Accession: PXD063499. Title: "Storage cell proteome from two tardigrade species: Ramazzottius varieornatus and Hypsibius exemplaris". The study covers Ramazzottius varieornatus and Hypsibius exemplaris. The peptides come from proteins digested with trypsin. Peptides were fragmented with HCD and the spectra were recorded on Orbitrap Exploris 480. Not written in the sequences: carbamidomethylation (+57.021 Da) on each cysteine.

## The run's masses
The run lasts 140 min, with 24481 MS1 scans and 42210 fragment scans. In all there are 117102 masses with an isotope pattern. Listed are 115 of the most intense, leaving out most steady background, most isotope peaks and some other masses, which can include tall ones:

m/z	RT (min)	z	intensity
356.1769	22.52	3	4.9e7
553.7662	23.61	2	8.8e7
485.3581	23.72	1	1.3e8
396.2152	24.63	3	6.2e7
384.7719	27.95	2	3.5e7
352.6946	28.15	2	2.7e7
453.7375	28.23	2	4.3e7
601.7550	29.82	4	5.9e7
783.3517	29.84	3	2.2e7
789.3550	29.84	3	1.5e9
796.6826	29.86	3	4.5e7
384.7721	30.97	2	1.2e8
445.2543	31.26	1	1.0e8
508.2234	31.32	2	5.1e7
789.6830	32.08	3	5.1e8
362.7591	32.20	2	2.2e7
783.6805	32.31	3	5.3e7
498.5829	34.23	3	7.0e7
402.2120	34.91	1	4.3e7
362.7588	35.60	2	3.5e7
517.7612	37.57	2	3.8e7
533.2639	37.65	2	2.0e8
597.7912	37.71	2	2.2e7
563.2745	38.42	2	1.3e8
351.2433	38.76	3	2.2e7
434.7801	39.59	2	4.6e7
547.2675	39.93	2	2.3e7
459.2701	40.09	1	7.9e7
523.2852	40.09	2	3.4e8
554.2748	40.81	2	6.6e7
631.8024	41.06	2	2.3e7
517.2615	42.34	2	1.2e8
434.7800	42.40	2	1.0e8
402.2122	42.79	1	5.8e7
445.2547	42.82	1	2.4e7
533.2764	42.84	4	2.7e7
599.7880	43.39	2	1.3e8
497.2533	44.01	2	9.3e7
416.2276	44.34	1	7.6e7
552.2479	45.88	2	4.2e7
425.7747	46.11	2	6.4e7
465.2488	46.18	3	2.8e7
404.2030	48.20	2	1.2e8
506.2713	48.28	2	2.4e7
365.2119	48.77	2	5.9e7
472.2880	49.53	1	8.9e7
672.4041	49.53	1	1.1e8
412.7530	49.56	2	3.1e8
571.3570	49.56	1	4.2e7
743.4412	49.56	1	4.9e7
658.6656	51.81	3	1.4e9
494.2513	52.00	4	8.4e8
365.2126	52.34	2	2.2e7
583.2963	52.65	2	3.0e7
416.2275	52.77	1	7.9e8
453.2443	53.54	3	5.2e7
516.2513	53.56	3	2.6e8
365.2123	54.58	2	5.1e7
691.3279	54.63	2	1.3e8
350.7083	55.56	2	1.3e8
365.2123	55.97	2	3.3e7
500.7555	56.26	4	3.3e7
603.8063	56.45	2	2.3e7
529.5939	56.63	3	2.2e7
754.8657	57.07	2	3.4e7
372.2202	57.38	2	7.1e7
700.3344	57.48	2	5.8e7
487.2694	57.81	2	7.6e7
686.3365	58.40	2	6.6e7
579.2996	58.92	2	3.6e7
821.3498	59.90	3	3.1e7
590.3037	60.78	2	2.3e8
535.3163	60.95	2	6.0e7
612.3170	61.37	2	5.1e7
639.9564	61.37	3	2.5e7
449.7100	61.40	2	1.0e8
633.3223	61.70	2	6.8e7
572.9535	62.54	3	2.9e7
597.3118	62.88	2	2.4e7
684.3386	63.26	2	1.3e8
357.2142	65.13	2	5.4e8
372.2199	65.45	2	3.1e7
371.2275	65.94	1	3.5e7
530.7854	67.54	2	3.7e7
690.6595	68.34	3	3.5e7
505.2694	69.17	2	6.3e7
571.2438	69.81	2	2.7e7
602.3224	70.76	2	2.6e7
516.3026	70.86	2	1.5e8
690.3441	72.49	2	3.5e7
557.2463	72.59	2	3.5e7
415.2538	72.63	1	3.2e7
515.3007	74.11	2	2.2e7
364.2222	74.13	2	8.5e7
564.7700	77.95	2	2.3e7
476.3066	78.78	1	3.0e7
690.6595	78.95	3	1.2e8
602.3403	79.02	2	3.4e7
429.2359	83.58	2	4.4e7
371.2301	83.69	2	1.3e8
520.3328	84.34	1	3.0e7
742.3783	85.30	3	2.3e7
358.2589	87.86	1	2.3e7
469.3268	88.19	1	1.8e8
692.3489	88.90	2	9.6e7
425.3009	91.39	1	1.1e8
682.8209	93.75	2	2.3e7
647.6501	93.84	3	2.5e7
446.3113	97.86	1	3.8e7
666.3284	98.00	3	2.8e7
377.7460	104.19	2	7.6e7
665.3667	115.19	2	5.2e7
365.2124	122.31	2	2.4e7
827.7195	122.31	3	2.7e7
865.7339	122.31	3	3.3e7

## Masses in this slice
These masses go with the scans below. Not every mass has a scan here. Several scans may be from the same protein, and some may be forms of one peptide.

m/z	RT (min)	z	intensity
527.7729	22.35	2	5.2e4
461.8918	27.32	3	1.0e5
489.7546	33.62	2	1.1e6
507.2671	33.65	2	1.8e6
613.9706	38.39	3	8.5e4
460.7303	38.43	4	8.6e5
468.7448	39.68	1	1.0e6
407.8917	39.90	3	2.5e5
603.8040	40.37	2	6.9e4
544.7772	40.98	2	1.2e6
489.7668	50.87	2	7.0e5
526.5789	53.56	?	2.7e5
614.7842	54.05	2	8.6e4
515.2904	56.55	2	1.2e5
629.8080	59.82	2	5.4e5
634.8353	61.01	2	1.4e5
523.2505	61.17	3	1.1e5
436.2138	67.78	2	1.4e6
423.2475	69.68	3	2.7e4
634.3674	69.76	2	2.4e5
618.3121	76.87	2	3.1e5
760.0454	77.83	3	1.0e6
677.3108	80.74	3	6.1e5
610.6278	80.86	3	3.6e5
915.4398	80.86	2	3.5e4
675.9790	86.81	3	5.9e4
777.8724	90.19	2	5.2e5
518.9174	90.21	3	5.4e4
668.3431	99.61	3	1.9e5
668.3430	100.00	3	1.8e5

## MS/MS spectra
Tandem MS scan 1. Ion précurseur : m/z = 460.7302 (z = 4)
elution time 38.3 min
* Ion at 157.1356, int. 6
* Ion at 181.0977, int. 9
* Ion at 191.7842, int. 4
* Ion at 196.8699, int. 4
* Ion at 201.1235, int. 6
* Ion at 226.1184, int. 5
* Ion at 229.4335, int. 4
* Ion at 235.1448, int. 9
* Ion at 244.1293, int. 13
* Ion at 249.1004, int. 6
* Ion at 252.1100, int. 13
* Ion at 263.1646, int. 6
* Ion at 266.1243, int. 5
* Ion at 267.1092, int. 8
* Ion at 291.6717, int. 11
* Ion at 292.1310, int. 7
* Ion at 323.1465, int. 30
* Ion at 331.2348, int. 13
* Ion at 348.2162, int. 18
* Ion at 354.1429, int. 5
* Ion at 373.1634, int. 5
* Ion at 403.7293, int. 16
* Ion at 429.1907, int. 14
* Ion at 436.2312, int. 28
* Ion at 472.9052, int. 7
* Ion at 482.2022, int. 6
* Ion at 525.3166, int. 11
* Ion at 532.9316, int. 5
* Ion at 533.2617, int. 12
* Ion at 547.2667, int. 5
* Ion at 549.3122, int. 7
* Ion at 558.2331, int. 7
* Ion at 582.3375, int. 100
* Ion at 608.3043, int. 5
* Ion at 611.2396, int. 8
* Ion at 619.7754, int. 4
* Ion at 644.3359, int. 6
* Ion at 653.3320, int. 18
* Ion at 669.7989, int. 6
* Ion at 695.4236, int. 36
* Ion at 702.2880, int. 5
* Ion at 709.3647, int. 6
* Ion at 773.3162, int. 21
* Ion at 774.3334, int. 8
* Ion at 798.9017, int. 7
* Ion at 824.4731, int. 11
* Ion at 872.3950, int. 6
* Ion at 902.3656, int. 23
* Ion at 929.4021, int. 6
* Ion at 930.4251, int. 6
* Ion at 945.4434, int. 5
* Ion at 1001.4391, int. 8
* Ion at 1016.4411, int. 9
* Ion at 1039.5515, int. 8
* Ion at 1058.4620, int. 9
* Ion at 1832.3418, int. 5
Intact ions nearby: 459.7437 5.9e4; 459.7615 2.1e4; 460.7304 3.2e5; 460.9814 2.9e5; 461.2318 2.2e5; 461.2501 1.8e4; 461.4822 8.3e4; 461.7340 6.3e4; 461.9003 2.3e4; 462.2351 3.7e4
Peptide: SGVYQHESGAELGGHAIK
Conf.: 90%
Alternative assignments: none found
Peak annotations: y(6) at 582.34, y(7) at 695.42, int. GGHA at 323.15, y(7)^2+ at 348.22, y(13)^2+ at 653.33, y(8)-H2O^2+ at 403.73, int. YQH at 429.19, y(3) at 331.23, int. GGH at 252.11, b(3) at 244.13, y(6)^2+ at 291.67, y(8) at 824.47, y(5) at 525.32, b(10) at 1016.44, y(11) at 1039.55, int. HE at 267.11, int. YQHE at 558.23, y(15)^2+ at 798.90, int. YQ at 292.13, int. HE-H2O at 249.10, int. QHES at 482.20, y(5)^2+ at 263.16, y(13)-H2O^2+ at 644.34, y(15)^3+ at 532.93, int. HES at 354.14, int. QH at 266.12, b(3)-H2O at 226.12

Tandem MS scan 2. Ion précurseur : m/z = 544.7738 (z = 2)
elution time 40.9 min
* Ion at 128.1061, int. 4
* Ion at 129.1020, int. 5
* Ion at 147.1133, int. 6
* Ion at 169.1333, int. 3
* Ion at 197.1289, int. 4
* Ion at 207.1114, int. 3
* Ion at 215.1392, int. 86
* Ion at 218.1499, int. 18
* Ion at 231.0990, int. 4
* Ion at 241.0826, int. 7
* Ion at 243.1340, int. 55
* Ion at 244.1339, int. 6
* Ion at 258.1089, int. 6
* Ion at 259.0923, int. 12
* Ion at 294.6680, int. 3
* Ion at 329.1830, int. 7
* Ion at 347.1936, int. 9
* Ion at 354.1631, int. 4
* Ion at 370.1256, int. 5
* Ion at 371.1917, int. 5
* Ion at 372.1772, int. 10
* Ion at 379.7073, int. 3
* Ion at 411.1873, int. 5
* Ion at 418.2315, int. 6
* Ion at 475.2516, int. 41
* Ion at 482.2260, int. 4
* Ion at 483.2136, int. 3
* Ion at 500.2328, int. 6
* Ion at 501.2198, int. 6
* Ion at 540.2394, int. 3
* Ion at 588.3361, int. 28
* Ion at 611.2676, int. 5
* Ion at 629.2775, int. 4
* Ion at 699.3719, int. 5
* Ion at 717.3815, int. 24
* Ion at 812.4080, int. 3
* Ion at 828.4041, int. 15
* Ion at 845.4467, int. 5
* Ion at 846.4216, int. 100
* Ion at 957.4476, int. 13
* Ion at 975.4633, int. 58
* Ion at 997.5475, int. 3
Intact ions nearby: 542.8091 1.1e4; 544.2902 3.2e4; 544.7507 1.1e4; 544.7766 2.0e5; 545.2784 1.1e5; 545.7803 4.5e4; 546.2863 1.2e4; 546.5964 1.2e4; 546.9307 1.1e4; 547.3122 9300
Peptide: IEEELGAEAK
Conf.: 90%
Alternative assignments: none found
Peak annotations: y(8) at 846.42, a(2) at 215.14, y(9) at 975.46, b(2) at 243.13, y(5) at 475.25, y(6) at 588.34, y(7) at 717.38, y(2) at 218.15, y(8)-H2O at 828.40, y(9)-H2O at 957.45, int. EE at 259.09, b(3) at 372.18, y(3) at 347.19, int. EE-H2O at 241.08, y(3)-H2O at 329.18, int. GAE at 258.11, y(1) at 147.11, b(4) at 501.22, y(4) at 418.23, int. ELGA at 371.19, y(7)-H2O at 699.37, y(1)-H2O at 129.10, b(3)-H2O at 354.16, int. EE-CO at 231.10, y(6)^2+ at 294.67, b(4)-H2O at 483.21

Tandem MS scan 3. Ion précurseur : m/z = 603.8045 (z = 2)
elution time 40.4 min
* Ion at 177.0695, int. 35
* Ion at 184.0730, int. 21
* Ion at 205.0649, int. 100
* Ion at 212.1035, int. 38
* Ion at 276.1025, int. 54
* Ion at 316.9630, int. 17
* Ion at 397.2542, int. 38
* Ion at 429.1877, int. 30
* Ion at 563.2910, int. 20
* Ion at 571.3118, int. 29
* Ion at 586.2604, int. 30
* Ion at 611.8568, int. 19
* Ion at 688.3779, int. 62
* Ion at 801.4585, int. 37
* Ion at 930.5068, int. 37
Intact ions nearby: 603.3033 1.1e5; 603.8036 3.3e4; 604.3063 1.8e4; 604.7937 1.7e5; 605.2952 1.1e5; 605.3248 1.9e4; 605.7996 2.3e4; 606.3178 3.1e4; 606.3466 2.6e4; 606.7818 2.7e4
Peptide: M[Oxidation]GAEIYQHLK selected as M+1
Conf.: 99%
Alternative assignments: none found
Peak annotations: b(2) at 205.06, y(5) at 688.38, b(3) at 276.10, b(3)-CH4SO at 212.10, y(3) at 397.25, y(7) at 930.51, y(6) at 801.46, a(2) at 177.07, int. YQH at 429.19

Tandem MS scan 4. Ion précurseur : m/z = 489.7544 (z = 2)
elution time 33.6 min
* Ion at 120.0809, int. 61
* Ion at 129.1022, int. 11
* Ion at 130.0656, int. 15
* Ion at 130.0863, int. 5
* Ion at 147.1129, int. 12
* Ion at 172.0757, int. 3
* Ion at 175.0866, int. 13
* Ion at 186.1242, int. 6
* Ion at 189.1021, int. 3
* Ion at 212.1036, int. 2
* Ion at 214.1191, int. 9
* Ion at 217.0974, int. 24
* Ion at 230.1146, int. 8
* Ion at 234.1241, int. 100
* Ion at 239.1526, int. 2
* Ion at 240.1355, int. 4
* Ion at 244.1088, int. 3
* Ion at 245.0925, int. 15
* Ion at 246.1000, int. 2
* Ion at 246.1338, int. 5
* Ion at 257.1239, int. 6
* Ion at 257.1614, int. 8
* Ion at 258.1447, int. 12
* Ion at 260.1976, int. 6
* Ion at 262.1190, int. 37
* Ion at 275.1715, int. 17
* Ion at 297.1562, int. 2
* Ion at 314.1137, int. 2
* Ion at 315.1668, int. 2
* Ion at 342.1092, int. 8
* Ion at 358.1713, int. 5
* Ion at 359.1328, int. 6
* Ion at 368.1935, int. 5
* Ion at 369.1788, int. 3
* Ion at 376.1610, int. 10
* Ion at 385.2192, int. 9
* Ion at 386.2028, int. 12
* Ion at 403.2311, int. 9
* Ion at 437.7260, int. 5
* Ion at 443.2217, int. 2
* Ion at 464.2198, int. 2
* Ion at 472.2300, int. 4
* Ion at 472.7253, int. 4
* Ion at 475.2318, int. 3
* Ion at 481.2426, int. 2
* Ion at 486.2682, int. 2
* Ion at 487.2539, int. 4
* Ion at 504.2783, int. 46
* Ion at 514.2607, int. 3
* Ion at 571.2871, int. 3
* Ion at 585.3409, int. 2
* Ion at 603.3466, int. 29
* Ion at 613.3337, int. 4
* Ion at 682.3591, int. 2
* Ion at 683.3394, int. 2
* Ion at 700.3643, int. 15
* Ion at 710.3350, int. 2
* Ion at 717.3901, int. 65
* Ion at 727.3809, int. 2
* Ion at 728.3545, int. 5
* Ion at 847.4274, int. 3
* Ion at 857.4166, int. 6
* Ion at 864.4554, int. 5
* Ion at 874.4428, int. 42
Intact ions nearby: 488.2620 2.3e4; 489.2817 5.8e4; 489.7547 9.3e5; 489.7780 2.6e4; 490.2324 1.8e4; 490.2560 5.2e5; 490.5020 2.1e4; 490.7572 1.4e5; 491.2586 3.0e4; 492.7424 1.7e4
Peptide: NFNVTQQK
Conf.: 99%
Alternative assignments: none found
Peak annotations: a(2) at 234.12, y(6) at 717.39, Imm-F at 120.08, y(4) at 504.28, b(2) at 262.12, y(5) at 603.35, y(2) at 275.17, y(6)-NH3 at 700.36, b(2)-NH3 at 245.09, y(2)-NH3 at 258.14, y(1) at 147.11, y(3)-NH3 at 386.20, y(1)-H2O at 129.10, b(3) at 376.16, y(3)-H2O at 385.22, y(3) at 403.23, int. NV at 214.12, y(2)-H2O at 257.16, int. TQ at 230.11, int. NV-CO at 186.12, b(3)-NH3 at 359.13, int. QQ at 257.12, y(7) at 864.46, int. TQQ at 358.17, y(1)-NH3 at 130.09, y(4)-NH3 at 487.25, y(7)-NH3 at 847.43, b(4) at 475.23, b(2)-H2O at 244.11, int. TQ-H2O at 212.10, y(5)-H2O at 585.34, int. NVT at 315.17, int. NVTQ at 443.22, int. NVT-H2O at 297.16, y(4)-H2O at 486.27, prec-NH3^2+ at 481.24

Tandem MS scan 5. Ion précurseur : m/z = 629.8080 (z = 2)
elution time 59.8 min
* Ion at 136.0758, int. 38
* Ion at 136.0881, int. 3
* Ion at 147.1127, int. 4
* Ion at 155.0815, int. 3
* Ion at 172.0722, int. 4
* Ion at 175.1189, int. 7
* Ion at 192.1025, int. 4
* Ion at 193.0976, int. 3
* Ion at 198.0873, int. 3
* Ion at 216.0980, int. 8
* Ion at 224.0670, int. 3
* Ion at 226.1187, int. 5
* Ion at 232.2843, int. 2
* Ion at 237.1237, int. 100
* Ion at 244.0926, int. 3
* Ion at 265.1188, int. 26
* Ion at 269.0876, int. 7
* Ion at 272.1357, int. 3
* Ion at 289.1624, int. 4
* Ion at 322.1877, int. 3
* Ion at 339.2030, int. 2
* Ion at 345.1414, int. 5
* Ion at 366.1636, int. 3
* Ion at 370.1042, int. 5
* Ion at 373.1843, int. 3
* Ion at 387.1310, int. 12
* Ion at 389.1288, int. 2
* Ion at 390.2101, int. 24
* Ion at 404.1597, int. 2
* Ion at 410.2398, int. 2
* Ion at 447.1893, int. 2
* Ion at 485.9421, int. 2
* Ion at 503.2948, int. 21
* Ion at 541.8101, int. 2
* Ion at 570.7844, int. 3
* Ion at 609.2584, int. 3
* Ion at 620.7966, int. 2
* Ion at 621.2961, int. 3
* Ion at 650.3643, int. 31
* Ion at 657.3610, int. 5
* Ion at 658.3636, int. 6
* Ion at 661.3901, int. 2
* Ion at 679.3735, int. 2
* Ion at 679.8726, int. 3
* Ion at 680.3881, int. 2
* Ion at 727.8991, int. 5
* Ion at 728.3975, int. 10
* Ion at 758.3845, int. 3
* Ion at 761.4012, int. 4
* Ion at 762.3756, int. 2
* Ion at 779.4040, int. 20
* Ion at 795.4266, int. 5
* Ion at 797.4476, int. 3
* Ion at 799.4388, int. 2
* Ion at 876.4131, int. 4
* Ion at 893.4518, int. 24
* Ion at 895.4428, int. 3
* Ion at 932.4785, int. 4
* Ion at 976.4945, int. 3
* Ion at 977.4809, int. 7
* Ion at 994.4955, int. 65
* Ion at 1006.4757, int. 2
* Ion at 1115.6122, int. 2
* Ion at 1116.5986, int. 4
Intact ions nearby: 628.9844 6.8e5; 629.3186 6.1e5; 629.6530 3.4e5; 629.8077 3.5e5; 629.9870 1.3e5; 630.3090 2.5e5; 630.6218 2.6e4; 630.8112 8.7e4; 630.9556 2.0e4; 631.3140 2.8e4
Peptide: TYTNEFITNR
Conf.: 99%
Alternative assignments: none found
Peak annotations: a(2) at 237.12, y(8) at 994.50, Imm-Y at 136.08, y(5) at 650.36, b(2) at 265.12, y(3) at 390.21, y(7) at 893.45, y(4) at 503.29, y(6) at 779.40, int. TN at 216.10, y(8)-NH3 at 977.48, y(1) at 175.12, int. TNE at 345.14, y(2) at 289.16, y(6)-H2O at 761.40, y(7)-NH3 at 876.41, int. TN-H2O at 198.09, b(3) at 366.16, prec-NH3^2+ at 621.30, y(3)-NH3 at 373.18, int. NE at 244.09, y(2)-NH3 at 272.14, y(8)-H2O at 976.49, b(5) at 609.26, y(6)-NH3 at 762.38, prec-H2O^2+ at 620.80

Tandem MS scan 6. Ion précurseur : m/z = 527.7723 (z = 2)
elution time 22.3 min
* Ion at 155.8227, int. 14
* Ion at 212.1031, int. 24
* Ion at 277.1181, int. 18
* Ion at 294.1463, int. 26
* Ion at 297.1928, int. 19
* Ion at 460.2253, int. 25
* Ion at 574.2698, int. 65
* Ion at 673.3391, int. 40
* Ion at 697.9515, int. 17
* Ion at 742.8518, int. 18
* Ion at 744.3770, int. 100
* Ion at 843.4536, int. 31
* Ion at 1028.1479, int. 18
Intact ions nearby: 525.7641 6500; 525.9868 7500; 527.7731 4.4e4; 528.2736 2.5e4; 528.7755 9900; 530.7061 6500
Peptide: NPVAVNGNNR
Conf.: 99%
Alternative assignments: none found
Peak annotations: y(7) at 744.38, y(5) at 574.27, y(6) at 673.34, b(3)-NH3 at 294.15, y(4) at 460.23, b(2) at 212.10

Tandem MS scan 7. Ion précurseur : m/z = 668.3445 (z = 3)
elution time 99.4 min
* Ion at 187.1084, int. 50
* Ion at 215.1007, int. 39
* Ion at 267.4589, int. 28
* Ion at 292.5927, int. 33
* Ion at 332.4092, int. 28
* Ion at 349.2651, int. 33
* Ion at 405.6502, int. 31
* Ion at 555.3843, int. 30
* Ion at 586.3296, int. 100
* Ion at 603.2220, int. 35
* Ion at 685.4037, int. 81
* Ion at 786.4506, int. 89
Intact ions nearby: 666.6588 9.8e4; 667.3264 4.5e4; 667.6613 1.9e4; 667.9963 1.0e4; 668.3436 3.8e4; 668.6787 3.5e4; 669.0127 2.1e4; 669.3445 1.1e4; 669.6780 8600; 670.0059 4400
Peptide: DVTIQIM[Oxidation]GDDLTVTNPVR
Conf.: 60%
Alternative assignments: anything else (40%)
Peak annotations: y(5) at 586.33, y(7) at 786.45, y(6) at 685.40, a(2) at 187.11, b(2) at 215.10

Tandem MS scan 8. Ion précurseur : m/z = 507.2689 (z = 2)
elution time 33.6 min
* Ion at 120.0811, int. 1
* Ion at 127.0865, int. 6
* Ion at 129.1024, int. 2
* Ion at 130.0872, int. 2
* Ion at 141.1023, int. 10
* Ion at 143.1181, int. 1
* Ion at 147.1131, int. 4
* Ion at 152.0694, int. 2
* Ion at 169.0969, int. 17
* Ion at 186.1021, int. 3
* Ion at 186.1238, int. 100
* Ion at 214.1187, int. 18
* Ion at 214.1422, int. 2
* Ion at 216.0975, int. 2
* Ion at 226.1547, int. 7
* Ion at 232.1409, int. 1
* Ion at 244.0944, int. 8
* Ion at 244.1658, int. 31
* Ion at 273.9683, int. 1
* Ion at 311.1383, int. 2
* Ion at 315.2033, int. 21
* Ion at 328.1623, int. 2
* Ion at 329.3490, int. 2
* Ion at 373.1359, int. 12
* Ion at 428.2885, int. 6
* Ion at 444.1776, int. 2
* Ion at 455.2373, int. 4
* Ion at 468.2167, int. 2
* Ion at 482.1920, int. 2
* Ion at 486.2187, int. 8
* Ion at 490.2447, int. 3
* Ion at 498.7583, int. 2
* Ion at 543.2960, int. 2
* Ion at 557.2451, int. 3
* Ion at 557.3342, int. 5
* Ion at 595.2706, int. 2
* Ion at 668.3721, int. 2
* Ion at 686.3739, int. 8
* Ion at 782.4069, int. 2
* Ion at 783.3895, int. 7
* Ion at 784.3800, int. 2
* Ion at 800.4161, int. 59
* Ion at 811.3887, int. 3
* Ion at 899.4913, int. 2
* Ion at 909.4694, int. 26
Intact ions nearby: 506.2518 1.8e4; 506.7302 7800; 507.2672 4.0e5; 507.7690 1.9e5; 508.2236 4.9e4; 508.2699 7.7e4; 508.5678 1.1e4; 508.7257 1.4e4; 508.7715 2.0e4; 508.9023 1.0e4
Peptide: NVNEEIAPK
Conf.: 99%
Alternative assignments: none found
Peak annotations: a(2) at 186.12, y(7) at 800.42, y(2) at 244.17, y(3) at 315.20, b(2) at 214.12, int. AP at 169.10, int. NEE at 373.14, int. AP-CO at 141.10, y(6) at 686.37, int. NE at 244.09, int. NEEI at 486.22, y(2)-H2O at 226.15, y(7)-NH3 at 783.39, y(4) at 428.29, y(5) at 557.33, y(1) at 147.11, y(8) at 899.49, prec-NH3^2+ at 498.76, y(1)-H2O at 129.10, y(7)-H2O at 782.41, b(3) at 328.16, int. NE-CO at 216.10, b(3)-NH3 at 311.14, y(1)-NH3 at 130.09

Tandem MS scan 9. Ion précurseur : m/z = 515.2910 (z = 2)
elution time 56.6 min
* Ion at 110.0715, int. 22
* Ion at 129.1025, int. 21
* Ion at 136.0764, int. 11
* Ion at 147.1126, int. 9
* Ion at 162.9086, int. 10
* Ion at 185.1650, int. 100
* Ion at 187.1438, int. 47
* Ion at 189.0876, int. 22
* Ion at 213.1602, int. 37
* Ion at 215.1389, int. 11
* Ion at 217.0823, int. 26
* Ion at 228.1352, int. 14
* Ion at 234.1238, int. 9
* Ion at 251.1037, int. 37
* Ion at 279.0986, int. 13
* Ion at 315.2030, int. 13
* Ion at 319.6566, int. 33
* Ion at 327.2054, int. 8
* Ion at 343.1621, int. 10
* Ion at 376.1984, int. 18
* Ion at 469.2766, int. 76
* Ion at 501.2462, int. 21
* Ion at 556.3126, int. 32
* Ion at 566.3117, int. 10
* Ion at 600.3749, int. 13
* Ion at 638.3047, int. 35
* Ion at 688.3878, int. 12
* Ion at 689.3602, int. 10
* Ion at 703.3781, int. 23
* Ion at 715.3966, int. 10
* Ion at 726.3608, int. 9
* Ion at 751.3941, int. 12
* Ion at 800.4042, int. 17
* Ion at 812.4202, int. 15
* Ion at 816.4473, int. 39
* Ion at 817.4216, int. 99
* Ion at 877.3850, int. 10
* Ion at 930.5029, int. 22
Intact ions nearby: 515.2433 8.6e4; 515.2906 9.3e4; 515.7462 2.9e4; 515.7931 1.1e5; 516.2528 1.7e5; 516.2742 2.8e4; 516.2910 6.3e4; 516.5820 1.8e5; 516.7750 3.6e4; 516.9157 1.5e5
Peptide: VLNFSPGPAK
Conf.: 99%
Alternative assignments: none found
Peak annotations: a(2) at 185.17, y(8) at 817.42, y(5) at 469.28, b(2) at 213.16, y(6) at 556.31, y(7) at 703.38, y(9) at 930.50, y(1)-H2O at 129.10, y(8)-NH3 at 800.40, b(8) at 812.42, int. LN at 228.14, y(3) at 315.20, y(1) at 147.11, b(3) at 327.21

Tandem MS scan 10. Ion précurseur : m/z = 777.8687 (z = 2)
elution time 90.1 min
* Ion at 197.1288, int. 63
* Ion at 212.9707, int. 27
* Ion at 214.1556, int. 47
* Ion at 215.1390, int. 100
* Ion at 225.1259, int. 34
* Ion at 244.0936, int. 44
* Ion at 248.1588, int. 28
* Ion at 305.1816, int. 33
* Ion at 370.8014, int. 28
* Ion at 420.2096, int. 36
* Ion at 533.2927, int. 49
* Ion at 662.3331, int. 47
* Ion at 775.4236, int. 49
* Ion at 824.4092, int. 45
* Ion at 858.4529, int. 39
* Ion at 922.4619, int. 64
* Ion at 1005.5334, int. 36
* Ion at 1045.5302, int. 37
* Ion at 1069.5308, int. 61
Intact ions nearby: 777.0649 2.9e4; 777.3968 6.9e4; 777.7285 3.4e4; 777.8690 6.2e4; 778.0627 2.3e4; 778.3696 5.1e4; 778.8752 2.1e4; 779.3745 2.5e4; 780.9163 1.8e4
Peptide: EIDQFM[Oxidation]IELDGTK
Conf.: 99%
Alternative assignments: none found
Peak annotations: a(2) at 215.14, y(8) at 922.46, y(9) at 1069.53, y(7) at 775.42, y(5) at 533.29, y(6) at 662.33, int. DQ at 244.09, y(8)-CH4SO at 858.45, y(4) at 420.21, b(2)-H2O at 225.13, y(3) at 305.18, y(2) at 248.16

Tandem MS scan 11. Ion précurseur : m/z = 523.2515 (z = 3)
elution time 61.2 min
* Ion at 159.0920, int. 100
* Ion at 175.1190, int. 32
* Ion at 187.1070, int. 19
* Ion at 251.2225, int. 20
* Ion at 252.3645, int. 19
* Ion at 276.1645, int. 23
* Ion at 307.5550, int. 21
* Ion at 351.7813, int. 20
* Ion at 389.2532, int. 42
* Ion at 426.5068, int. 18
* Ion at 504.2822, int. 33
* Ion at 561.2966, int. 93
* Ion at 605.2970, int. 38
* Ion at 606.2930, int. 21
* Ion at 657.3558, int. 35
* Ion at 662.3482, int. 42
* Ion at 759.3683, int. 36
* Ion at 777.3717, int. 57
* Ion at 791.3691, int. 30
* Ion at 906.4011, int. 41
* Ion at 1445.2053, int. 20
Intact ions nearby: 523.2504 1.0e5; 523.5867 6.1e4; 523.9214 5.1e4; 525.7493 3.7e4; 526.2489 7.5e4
Peptide: KPESYWDTGDITR
Conf.: 99%
Alternative assignments: none found
Peak annotations: Imm-W at 159.09, y(5) at 561.30, y(7) at 777.37, y(3) at 389.25, y(6) at 662.35, b(7) at 906.40, b(5) at 605.30, y(7)-H2O at 759.37, y(4) at 504.28, y(1) at 175.12, b(6) at 791.37, y(2) at 276.16

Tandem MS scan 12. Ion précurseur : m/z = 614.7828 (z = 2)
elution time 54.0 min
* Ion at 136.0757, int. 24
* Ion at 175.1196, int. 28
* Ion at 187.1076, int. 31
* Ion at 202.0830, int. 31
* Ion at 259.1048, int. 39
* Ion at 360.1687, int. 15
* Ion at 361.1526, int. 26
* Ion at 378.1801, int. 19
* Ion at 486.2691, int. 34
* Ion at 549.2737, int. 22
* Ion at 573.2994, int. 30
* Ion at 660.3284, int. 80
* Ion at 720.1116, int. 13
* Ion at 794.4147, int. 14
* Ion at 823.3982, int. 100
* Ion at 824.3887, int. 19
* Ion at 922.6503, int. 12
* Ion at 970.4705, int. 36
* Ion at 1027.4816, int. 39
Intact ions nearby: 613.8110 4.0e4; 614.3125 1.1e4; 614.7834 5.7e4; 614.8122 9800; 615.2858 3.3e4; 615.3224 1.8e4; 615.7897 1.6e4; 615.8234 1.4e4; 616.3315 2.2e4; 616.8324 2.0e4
Peptide: SNGFYSSPVDR
Conf.: 99%
Alternative assignments: none found
Peak annotations: y(7) at 823.40, y(6) at 660.33, b(3) at 259.10, y(9) at 1027.48, y(8) at 970.47, y(4) at 486.27, b(2) at 202.08, y(5) at 573.30, y(1) at 175.12, Imm-Y at 136.08

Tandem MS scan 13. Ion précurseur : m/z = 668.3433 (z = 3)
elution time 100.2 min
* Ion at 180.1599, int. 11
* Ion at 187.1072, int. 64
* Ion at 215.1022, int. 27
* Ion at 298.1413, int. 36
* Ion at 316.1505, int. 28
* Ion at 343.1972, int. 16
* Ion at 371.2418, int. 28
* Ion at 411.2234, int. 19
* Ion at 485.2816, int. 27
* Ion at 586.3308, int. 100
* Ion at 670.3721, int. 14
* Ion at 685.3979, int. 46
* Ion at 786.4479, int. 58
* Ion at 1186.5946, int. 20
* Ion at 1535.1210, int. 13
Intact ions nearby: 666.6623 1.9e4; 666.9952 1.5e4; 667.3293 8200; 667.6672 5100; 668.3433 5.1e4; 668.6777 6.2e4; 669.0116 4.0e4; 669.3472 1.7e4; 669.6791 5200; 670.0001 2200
Peptide: DVTIQIM[Oxidation]GDDLTVTNPVR
Conf.: 99%
Alternative assignments: none found
Peak annotations: y(5) at 586.33, a(2) at 187.11, y(7) at 786.45, y(6) at 685.40, b(3)-H2O at 298.14, y(3) at 371.24, b(3) at 316.15, b(2) at 215.10, y(4) at 485.28, y(11) at 1186.59, b(4)-H2O at 411.22, y(6)^2+ at 343.20, b(6) at 670.37

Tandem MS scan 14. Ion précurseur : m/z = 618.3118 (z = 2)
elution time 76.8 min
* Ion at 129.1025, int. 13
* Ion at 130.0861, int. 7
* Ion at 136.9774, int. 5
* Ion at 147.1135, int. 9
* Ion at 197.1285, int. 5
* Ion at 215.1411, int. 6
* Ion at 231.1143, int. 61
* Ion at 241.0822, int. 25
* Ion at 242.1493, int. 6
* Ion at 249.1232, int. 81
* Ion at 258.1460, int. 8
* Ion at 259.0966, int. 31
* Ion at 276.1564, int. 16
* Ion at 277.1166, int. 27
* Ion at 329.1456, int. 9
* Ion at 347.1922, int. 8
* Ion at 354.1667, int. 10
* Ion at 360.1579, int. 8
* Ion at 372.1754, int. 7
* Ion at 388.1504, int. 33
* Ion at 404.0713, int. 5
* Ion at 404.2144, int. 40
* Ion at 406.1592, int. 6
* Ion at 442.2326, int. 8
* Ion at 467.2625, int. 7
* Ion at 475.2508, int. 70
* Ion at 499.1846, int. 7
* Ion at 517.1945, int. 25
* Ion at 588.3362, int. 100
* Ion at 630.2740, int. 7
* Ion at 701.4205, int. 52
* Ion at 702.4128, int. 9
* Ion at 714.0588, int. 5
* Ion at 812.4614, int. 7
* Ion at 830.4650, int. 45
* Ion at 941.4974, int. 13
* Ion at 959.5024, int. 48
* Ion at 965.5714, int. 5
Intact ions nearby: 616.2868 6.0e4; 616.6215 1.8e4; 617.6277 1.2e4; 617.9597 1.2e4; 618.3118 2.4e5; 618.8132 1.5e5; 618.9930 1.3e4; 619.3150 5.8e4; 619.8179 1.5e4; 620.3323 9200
Peptide: EFEEIIAGAEK
Conf.: 99%
Alternative assignments: none found
Peak annotations: y(6) at 588.34, a(2) at 249.12, y(5) at 475.25, y(7) at 701.42, y(9) at 959.50, y(8) at 830.47, y(4) at 404.21, b(3)-H2O at 388.15, b(2) at 277.12, b(4)-H2O at 517.19, y(2) at 276.16, y(9)-H2O at 941.50, y(1)-H2O at 129.10, int. EEI-H2O at 354.17, int. AGAE at 329.15, y(1) at 147.11, y(3) at 347.19, y(2)-H2O at 258.15, y(8)-H2O at 812.46, y(1)-NH3 at 130.09, b(5)-H2O at 630.27, int. EEI at 372.18, int. IAG at 242.15, b(3) at 406.16

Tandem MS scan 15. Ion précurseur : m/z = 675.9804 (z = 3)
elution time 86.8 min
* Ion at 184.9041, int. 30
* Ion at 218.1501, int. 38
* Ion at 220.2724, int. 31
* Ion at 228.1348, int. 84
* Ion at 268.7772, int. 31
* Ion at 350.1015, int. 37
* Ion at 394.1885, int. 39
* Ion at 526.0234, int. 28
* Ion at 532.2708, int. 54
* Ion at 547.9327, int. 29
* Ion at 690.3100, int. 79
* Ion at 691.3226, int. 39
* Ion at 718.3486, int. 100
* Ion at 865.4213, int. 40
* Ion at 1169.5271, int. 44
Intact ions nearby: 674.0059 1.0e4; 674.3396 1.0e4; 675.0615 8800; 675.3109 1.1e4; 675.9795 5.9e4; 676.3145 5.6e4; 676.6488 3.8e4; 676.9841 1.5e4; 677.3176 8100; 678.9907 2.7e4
Peptide: VQISM[Oxidation]DPASSEFWNAEAK
Conf.: 90%
Alternative assignments: none found
Peak annotations: y(6) at 718.35, b(2) at 228.13, b(6) at 690.31, y(5) at 532.27, y(7) at 865.42, y(2) at 218.15, int. SM[Oxidation]D at 350.10

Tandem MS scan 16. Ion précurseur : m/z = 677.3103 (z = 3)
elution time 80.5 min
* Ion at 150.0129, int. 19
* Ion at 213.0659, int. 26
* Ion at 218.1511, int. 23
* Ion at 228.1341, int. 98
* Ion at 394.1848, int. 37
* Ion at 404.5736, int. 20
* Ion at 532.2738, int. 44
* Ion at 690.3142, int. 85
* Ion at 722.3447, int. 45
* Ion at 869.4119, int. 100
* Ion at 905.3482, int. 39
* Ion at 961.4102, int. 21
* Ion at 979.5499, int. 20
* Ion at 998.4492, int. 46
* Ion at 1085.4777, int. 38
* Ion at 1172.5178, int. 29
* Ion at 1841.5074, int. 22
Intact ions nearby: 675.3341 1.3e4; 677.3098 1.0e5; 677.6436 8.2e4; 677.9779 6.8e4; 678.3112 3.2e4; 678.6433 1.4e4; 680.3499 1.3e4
Against scan 15, this peptide measures about 3.99 Da heavier. Shared peaks include scan 15's b(2), b(6), y(2) and y(5). Moved by the same mass: scan 15's y(6) to 722.34, y(7) to 869.41.
Peptide: VQISM[Oxidation]DPASSEFW[Trp->Kynurenin]NAEAK
Conf.: 90%
Alternative assignments: none found
Peak annotations: y(7) at 869.41, b(2) at 228.13, b(6) at 690.31, y(8) at 998.45, y(6) at 722.34, y(5) at 532.27, y(9) at 1085.48, y(10) at 1172.52, y(2) at 218.15

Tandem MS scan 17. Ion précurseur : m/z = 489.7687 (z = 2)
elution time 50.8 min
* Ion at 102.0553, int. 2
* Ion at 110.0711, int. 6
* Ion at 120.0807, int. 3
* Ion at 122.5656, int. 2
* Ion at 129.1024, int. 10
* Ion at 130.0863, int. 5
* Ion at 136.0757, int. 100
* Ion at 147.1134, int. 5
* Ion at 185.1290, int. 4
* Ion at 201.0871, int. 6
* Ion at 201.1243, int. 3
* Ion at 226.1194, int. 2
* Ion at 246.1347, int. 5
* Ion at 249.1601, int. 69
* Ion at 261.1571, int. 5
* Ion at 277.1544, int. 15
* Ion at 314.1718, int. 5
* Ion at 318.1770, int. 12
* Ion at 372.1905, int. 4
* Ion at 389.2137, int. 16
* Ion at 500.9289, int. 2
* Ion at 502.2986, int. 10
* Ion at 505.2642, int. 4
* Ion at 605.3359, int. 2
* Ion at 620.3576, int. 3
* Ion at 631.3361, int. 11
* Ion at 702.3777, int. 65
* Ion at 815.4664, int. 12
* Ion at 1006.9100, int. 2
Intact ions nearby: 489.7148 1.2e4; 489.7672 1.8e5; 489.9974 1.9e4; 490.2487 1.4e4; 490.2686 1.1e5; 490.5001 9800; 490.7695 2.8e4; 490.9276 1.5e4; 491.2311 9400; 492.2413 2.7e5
Peptide: YLAELAGNK
Conf.: 99%
Alternative assignments: none found
Peak annotations: Imm-Y at 136.08, a(2) at 249.16, y(7) at 702.38, y(4) at 389.21, b(2) at 277.15, y(8) at 815.47, y(3) at 318.18, y(6) at 631.34, y(5) at 502.30, y(1)-H2O at 129.10, int. AE at 201.09, y(1) at 147.11, y(1)-NH3 at 130.09, y(2) at 261.16, int. LAE at 314.17, int. LA at 185.13, y(4)-NH3 at 372.19, Imm-E at 102.06

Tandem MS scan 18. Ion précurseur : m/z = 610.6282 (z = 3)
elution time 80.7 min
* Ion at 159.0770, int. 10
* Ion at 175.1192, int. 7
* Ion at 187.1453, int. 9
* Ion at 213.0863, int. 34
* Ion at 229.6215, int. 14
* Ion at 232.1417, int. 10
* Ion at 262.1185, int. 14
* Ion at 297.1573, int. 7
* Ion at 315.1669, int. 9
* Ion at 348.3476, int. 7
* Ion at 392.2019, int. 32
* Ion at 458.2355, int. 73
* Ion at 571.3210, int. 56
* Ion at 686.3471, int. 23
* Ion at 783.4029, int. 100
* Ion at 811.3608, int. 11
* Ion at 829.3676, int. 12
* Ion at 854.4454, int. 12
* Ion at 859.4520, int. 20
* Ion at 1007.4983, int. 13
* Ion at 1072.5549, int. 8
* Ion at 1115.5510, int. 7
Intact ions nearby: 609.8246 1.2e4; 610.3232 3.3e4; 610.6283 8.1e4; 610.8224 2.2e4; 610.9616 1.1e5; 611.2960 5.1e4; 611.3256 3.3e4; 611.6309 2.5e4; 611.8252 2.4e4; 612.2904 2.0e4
Peptide: SAVGVGDEGGFAPDIPEGR
Conf.: 99%
Alternative assignments: none found
Peak annotations: y(7) at 783.40, y(4) at 458.24, y(5) at 571.32, int. PD at 213.09, y(7)^2+ at 392.20, y(6) at 686.35, int. GGF at 262.12, y(4)^2+ at 229.62, b(10) at 829.37, y(8) at 854.45, b(10)-H2O at 811.36, y(2) at 232.14, b(2) at 159.08, b(4) at 315.17, y(1) at 175.12, b(4)-H2O at 297.16, y(11) at 1115.55

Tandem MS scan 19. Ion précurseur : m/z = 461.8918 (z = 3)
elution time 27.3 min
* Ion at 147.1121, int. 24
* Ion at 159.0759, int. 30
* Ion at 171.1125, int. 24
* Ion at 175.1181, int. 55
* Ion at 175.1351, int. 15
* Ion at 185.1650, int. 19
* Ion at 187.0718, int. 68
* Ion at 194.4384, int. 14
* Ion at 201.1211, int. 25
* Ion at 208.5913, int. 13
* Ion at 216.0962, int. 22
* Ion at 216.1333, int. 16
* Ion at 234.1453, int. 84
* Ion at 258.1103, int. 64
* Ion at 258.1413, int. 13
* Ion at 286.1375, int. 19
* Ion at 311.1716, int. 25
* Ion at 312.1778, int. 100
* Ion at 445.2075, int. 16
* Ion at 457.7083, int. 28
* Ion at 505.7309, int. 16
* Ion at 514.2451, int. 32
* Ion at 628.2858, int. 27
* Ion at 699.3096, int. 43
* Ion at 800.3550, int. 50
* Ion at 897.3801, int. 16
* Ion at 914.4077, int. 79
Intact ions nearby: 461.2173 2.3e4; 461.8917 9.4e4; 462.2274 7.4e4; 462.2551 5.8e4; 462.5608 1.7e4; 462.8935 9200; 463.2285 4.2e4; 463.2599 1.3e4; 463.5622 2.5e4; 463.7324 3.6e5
Peptide: ADAVINTANSDHR
Conf.: 99%
Alternative assignments: none found
Peak annotations: y(2) at 312.18, y(8) at 914.41, b(2) at 187.07, b(3) at 258.11, y(1) at 175.12, y(7) at 800.36, y(6) at 699.31, y(4) at 514.25, a(2) at 159.08, y(8)^2+ at 457.71, y(5) at 628.29, int. AV at 171.11, int. NT at 216.10, int. DAV at 286.14, y(9)-NH3^2+ at 505.73, y(8)-NH3 at 897.38

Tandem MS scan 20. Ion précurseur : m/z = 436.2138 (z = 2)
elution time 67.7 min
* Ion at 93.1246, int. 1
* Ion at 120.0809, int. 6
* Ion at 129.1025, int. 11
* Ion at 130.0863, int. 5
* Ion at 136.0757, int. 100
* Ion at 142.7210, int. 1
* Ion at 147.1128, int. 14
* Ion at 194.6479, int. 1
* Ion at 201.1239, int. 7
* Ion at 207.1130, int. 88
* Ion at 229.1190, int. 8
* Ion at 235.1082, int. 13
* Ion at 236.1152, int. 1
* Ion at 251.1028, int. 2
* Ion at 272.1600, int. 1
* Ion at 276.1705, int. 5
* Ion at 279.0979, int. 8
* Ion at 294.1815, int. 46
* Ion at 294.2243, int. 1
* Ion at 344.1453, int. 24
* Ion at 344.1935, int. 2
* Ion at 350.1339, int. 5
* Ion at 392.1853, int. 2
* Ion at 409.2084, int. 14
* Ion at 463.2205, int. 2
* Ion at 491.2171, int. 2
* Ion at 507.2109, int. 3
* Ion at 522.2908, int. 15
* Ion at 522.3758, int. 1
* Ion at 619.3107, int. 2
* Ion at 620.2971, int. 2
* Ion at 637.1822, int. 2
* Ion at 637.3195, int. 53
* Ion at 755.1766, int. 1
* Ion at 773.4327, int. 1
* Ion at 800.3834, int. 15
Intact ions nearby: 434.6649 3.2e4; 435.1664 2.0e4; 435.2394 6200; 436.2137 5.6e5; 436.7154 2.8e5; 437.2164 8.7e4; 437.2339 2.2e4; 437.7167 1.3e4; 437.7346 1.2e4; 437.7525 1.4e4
Peptide: AYDLDFK
Conf.: 99%
Alternative assignments: none found
Peak annotations: Imm-Y at 136.08, a(2) at 207.11, y(5) at 637.32, y(2) at 294.18, int. DLD at 344.15, y(4) at 522.29, y(6) at 800.38, y(1) at 147.11, y(3) at 409.21, b(2) at 235.11, y(1)-H2O at 129.10, int. DL at 229.12, int. YD at 279.10, int. DL-CO at 201.12, Imm-F at 120.08, y(1)-NH3 at 130.09, y(2)-H2O at 276.17, b(3) at 350.13, int. YDLD at 507.21, y(5)-NH3 at 620.30, y(3)-NH3 at 392.19, y(5)-H2O at 619.31, b(4) at 463.22, int. YD-CO at 251.10, int. DLDF at 491.22

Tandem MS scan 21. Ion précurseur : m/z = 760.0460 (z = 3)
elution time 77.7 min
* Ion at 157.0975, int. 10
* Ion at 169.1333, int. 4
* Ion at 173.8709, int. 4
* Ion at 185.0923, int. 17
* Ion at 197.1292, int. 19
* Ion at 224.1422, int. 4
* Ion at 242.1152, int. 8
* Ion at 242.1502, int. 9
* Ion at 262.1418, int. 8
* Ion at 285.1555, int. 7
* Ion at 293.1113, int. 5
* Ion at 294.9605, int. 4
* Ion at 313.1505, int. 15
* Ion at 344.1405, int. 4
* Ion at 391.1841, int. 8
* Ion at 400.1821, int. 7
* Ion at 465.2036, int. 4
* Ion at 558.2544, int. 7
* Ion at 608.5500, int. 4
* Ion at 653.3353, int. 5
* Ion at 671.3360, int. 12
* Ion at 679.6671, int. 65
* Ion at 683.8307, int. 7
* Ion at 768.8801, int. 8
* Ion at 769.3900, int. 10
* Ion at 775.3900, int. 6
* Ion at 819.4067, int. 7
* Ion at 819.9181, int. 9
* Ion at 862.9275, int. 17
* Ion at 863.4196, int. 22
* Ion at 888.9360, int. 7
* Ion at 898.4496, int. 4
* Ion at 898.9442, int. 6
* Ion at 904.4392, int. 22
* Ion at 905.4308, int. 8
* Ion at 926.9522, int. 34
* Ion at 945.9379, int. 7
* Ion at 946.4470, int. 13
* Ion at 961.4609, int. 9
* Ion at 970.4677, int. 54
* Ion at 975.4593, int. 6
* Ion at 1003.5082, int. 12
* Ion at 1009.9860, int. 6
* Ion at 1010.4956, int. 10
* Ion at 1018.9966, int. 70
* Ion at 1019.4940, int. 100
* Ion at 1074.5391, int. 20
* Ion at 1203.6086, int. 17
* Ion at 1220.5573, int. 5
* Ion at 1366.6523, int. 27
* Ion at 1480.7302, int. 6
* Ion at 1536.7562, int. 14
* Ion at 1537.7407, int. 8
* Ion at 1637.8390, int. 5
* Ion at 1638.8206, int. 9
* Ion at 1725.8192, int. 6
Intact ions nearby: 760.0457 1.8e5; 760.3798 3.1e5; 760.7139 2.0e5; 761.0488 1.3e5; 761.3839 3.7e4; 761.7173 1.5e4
Peptide: AAVPSGASTGIYEAVELRDEDK
Conf.: 99%
Alternative assignments: none found
Peak annotations: y(19)^2+ M+1 at 1019.49, y(19)^2+ at 1019.00, y(19)^3+ at 679.67, y(18)^2+ at 970.47, y(17)^2+ at 926.95, y(11) at 1366.65, y(7) at 904.44, y(9) at 1074.54, int. VP at 197.13, y(15)^2+ at 862.93, int. PS at 185.09, int. PSGA at 313.15, y(13) at 1536.76, y(8) at 1003.51, int. PS-CO at 157.10, y(19)-H2O^2+ M+1 at 1010.50, b(3) at 242.15, y(18)-H2O^2+ at 961.46, int. PSG at 242.12, y(3) at 391.18, y(2) at 262.14, y(13)^2+ at 768.88, int. PSGAS at 400.18, y(11)^2+ at 683.83, y(14)^2+ at 819.41, y(16)^2+ M+1 at 898.94, y(6) at 775.39, y(19)-H2O^2+ at 1009.99, int. YE at 293.11, y(16)^2+ at 898.45, b(3)-H2O at 224.14, int. VP-CO at 169.13

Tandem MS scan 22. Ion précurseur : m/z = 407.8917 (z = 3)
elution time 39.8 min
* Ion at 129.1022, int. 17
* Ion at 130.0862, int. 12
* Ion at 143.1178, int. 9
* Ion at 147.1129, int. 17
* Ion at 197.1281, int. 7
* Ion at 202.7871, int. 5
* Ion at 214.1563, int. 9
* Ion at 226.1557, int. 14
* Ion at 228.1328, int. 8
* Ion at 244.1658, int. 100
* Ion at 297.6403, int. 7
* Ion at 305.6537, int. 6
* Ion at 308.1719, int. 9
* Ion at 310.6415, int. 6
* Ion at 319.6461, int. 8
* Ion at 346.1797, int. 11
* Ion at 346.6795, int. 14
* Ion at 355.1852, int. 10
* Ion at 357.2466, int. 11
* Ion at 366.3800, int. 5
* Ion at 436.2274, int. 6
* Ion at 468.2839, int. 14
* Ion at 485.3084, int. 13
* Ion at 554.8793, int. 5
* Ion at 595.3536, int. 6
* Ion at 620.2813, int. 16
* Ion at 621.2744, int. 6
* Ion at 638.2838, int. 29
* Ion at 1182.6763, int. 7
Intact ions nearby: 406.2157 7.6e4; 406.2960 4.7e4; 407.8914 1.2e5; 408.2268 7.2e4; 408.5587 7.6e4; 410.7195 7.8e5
Peptide: GIHQDSVQIPK
Conf.: 99%
Alternative assignments: none found
Peak annotations: y(2) at 244.17, b(6) at 638.28, y(1)-H2O at 129.10, y(1) at 147.11, b(6)-H2O at 620.28, y(4)-NH3 at 468.28, y(2)-H2O at 226.16, y(4) at 485.31, y(1)-NH3 at 130.09, y(3) at 357.25, b(3) at 308.17, a(2) at 143.12, b(6)^2+ at 319.65, int. VQ at 228.13, b(6)-H2O^2+ at 310.64, b(6)-NH3 at 621.27, b(4) at 436.23

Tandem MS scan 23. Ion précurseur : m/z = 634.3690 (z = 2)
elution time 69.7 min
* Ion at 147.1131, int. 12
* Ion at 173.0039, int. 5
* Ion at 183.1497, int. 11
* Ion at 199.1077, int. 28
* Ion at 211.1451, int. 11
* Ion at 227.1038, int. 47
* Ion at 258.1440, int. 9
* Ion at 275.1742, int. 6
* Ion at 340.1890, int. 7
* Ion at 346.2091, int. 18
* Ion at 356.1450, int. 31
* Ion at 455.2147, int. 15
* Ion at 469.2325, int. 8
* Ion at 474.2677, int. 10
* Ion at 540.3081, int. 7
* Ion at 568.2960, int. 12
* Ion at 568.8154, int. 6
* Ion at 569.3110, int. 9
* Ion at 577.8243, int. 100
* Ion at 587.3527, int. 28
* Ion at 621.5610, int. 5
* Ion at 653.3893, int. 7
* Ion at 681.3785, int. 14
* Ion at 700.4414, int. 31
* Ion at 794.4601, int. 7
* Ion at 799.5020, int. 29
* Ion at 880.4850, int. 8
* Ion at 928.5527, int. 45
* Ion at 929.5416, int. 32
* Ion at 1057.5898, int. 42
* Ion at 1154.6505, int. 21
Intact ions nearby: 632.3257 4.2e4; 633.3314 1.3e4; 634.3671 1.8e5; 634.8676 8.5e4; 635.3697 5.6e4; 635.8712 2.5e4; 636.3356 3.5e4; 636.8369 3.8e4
Peptide: IPEEVLLQAQK
Conf.: 99%
Alternative assignments: none found
Peak annotations: y(10)^2+ at 577.82, int. PE at 227.10, y(8) at 928.55, y(9) at 1057.59, int. PEE at 356.15, y(6) at 700.44, y(7) at 799.50, int. PE-CO at 199.11, y(5) at 587.35, y(10) at 1154.65, y(3) at 346.21, int. PEEV at 455.21, b(6) at 681.38, y(1) at 147.11, b(5) at 568.30, b(2) at 211.15, a(2) at 183.15, y(4) at 474.27, y(10)-NH3^2+ at 569.31, y(2)-NH3 at 258.14, b(4) at 469.23, b(3) at 340.19, a(5) at 540.31, b(7) at 794.46, a(6) at 653.39, y(10)-H2O^2+ at 568.82, y(2) at 275.17

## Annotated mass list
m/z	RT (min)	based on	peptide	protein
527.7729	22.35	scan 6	NPVAVNGNNR	Chitin-binding type-2 domain-containing protein (A0A1W0WWN6)
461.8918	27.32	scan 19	ADAVINTANSDHR	NAD-dependent epimerase/dehydratase domain-containing protein (A0A1W0WZ05)
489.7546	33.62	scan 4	NFNVTQQK	Enolase (A0A1W0WVT0)
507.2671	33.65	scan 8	NVNEEIAPK	Enolase (A0A1W0WVT0)
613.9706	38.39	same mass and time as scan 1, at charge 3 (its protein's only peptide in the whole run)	SGVYQHESGAELGGHAIK	Cathepsin B (A0A1W0X2H6) (rests on one peptide)
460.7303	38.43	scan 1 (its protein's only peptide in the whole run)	SGVYQHESGAELGGHAIK	Cathepsin B (A0A1W0X2H6) (rests on one peptide)
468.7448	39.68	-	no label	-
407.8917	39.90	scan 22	GIHQDSVQIPK	NAD-dependent epimerase/dehydratase domain-containing protein (A0A1W0WZ05)
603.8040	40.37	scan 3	M[Oxidation]GAEIYQHLK selected as M+1	Enolase (A0A1W0WVT0)
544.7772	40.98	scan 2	IEEELGAEAK	Enolase (A0A1W0WVT0)
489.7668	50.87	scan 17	YLAELAGNK	Enolase (A0A1W0WVT0)
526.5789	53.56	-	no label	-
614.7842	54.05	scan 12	SNGFYSSPVDR	Phosphoserine aminotransferase (A0A1W0WSB0)
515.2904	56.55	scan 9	VLNFSPGPAK	Phosphoserine aminotransferase (A0A1W0WSB0)
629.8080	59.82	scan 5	TYTNEFITNR	Chitin-binding type-2 domain-containing protein (A0A1W0WWN6)
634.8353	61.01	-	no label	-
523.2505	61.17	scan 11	KPESYWDTGDITR	Chitin-binding type-2 domain-containing protein (A0A1W0WWN6)
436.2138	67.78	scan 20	AYDLDFK	Enolase (A0A1W0WVT0)
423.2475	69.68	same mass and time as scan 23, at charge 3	IPEEVLLQAQK	Phosphoserine aminotransferase (A0A1W0WSB0)
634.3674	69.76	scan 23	IPEEVLLQAQK	Phosphoserine aminotransferase (A0A1W0WSB0)
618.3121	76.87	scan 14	EFEEIIAGAEK	Phosphoserine aminotransferase (A0A1W0WSB0)
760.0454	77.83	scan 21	AAVPSGASTGIYEAVELRDEDK	Enolase (A0A1W0WVT0)
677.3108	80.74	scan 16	VQISM[Oxidation]DPASSEFW[Trp->Kynurenin]NAEAK	Enolase (A0A1W0WVT0)
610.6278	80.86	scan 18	SAVGVGDEGGFAPDIPEGR	Enolase (A0A1W0WVT0)
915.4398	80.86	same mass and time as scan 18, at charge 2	SAVGVGDEGGFAPDIPEGR	Enolase (A0A1W0WVT0)
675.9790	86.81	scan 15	VQISM[Oxidation]DPASSEFWNAEAK	Enolase (A0A1W0WVT0)
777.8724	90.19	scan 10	EIDQFM[Oxidation]IELDGTK	Enolase (A0A1W0WVT0)
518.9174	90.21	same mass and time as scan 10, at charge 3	EIDQFM[Oxidation]IELDGTK	Enolase (A0A1W0WVT0)
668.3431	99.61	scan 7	DVTIQIM[Oxidation]GDDLTVTNPVR (uncertain)	Enolase (A0A1W0WVT0), if the peptide is right
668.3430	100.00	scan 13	DVTIQIM[Oxidation]GDDLTVTNPVR	Enolase (A0A1W0WVT0)

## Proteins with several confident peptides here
- Scans 2, 3, 4, 8, 10, 13, 15, 16, 17, 18, 20 and 21: 11 peptides of Enolase (BV898_06676, A0A1W0WVT0). These scans cover residues 33-54, 68-76, 81-101, 133-141, 184-193, 203-221, 240-264, 313-330 and 416-425 of its 436 residues. Scan 7 may belong here too.
- Scans 5, 6 and 11: 3 peptides of Chitin-binding type-2 domain-containing protein (BV898_06377, A0A1W0WWN6). These scans cover residues 266-288 and 473-482 of its 601 residues.
- Scans 9, 12, 14 and 23: 4 peptides of Phosphoserine aminotransferase (BV898_07974, A0A1W0WSB0). These scans cover residues 55-75, 96-106 and 331-341 of its 420 residues.
- Scans 19 and 22: 2 peptides of NAD-dependent epimerase/dehydratase domain-containing protein (BV898_05484, A0A1W0WZ05). These scans cover residues 123-135 and 222-232 of its 356 residues.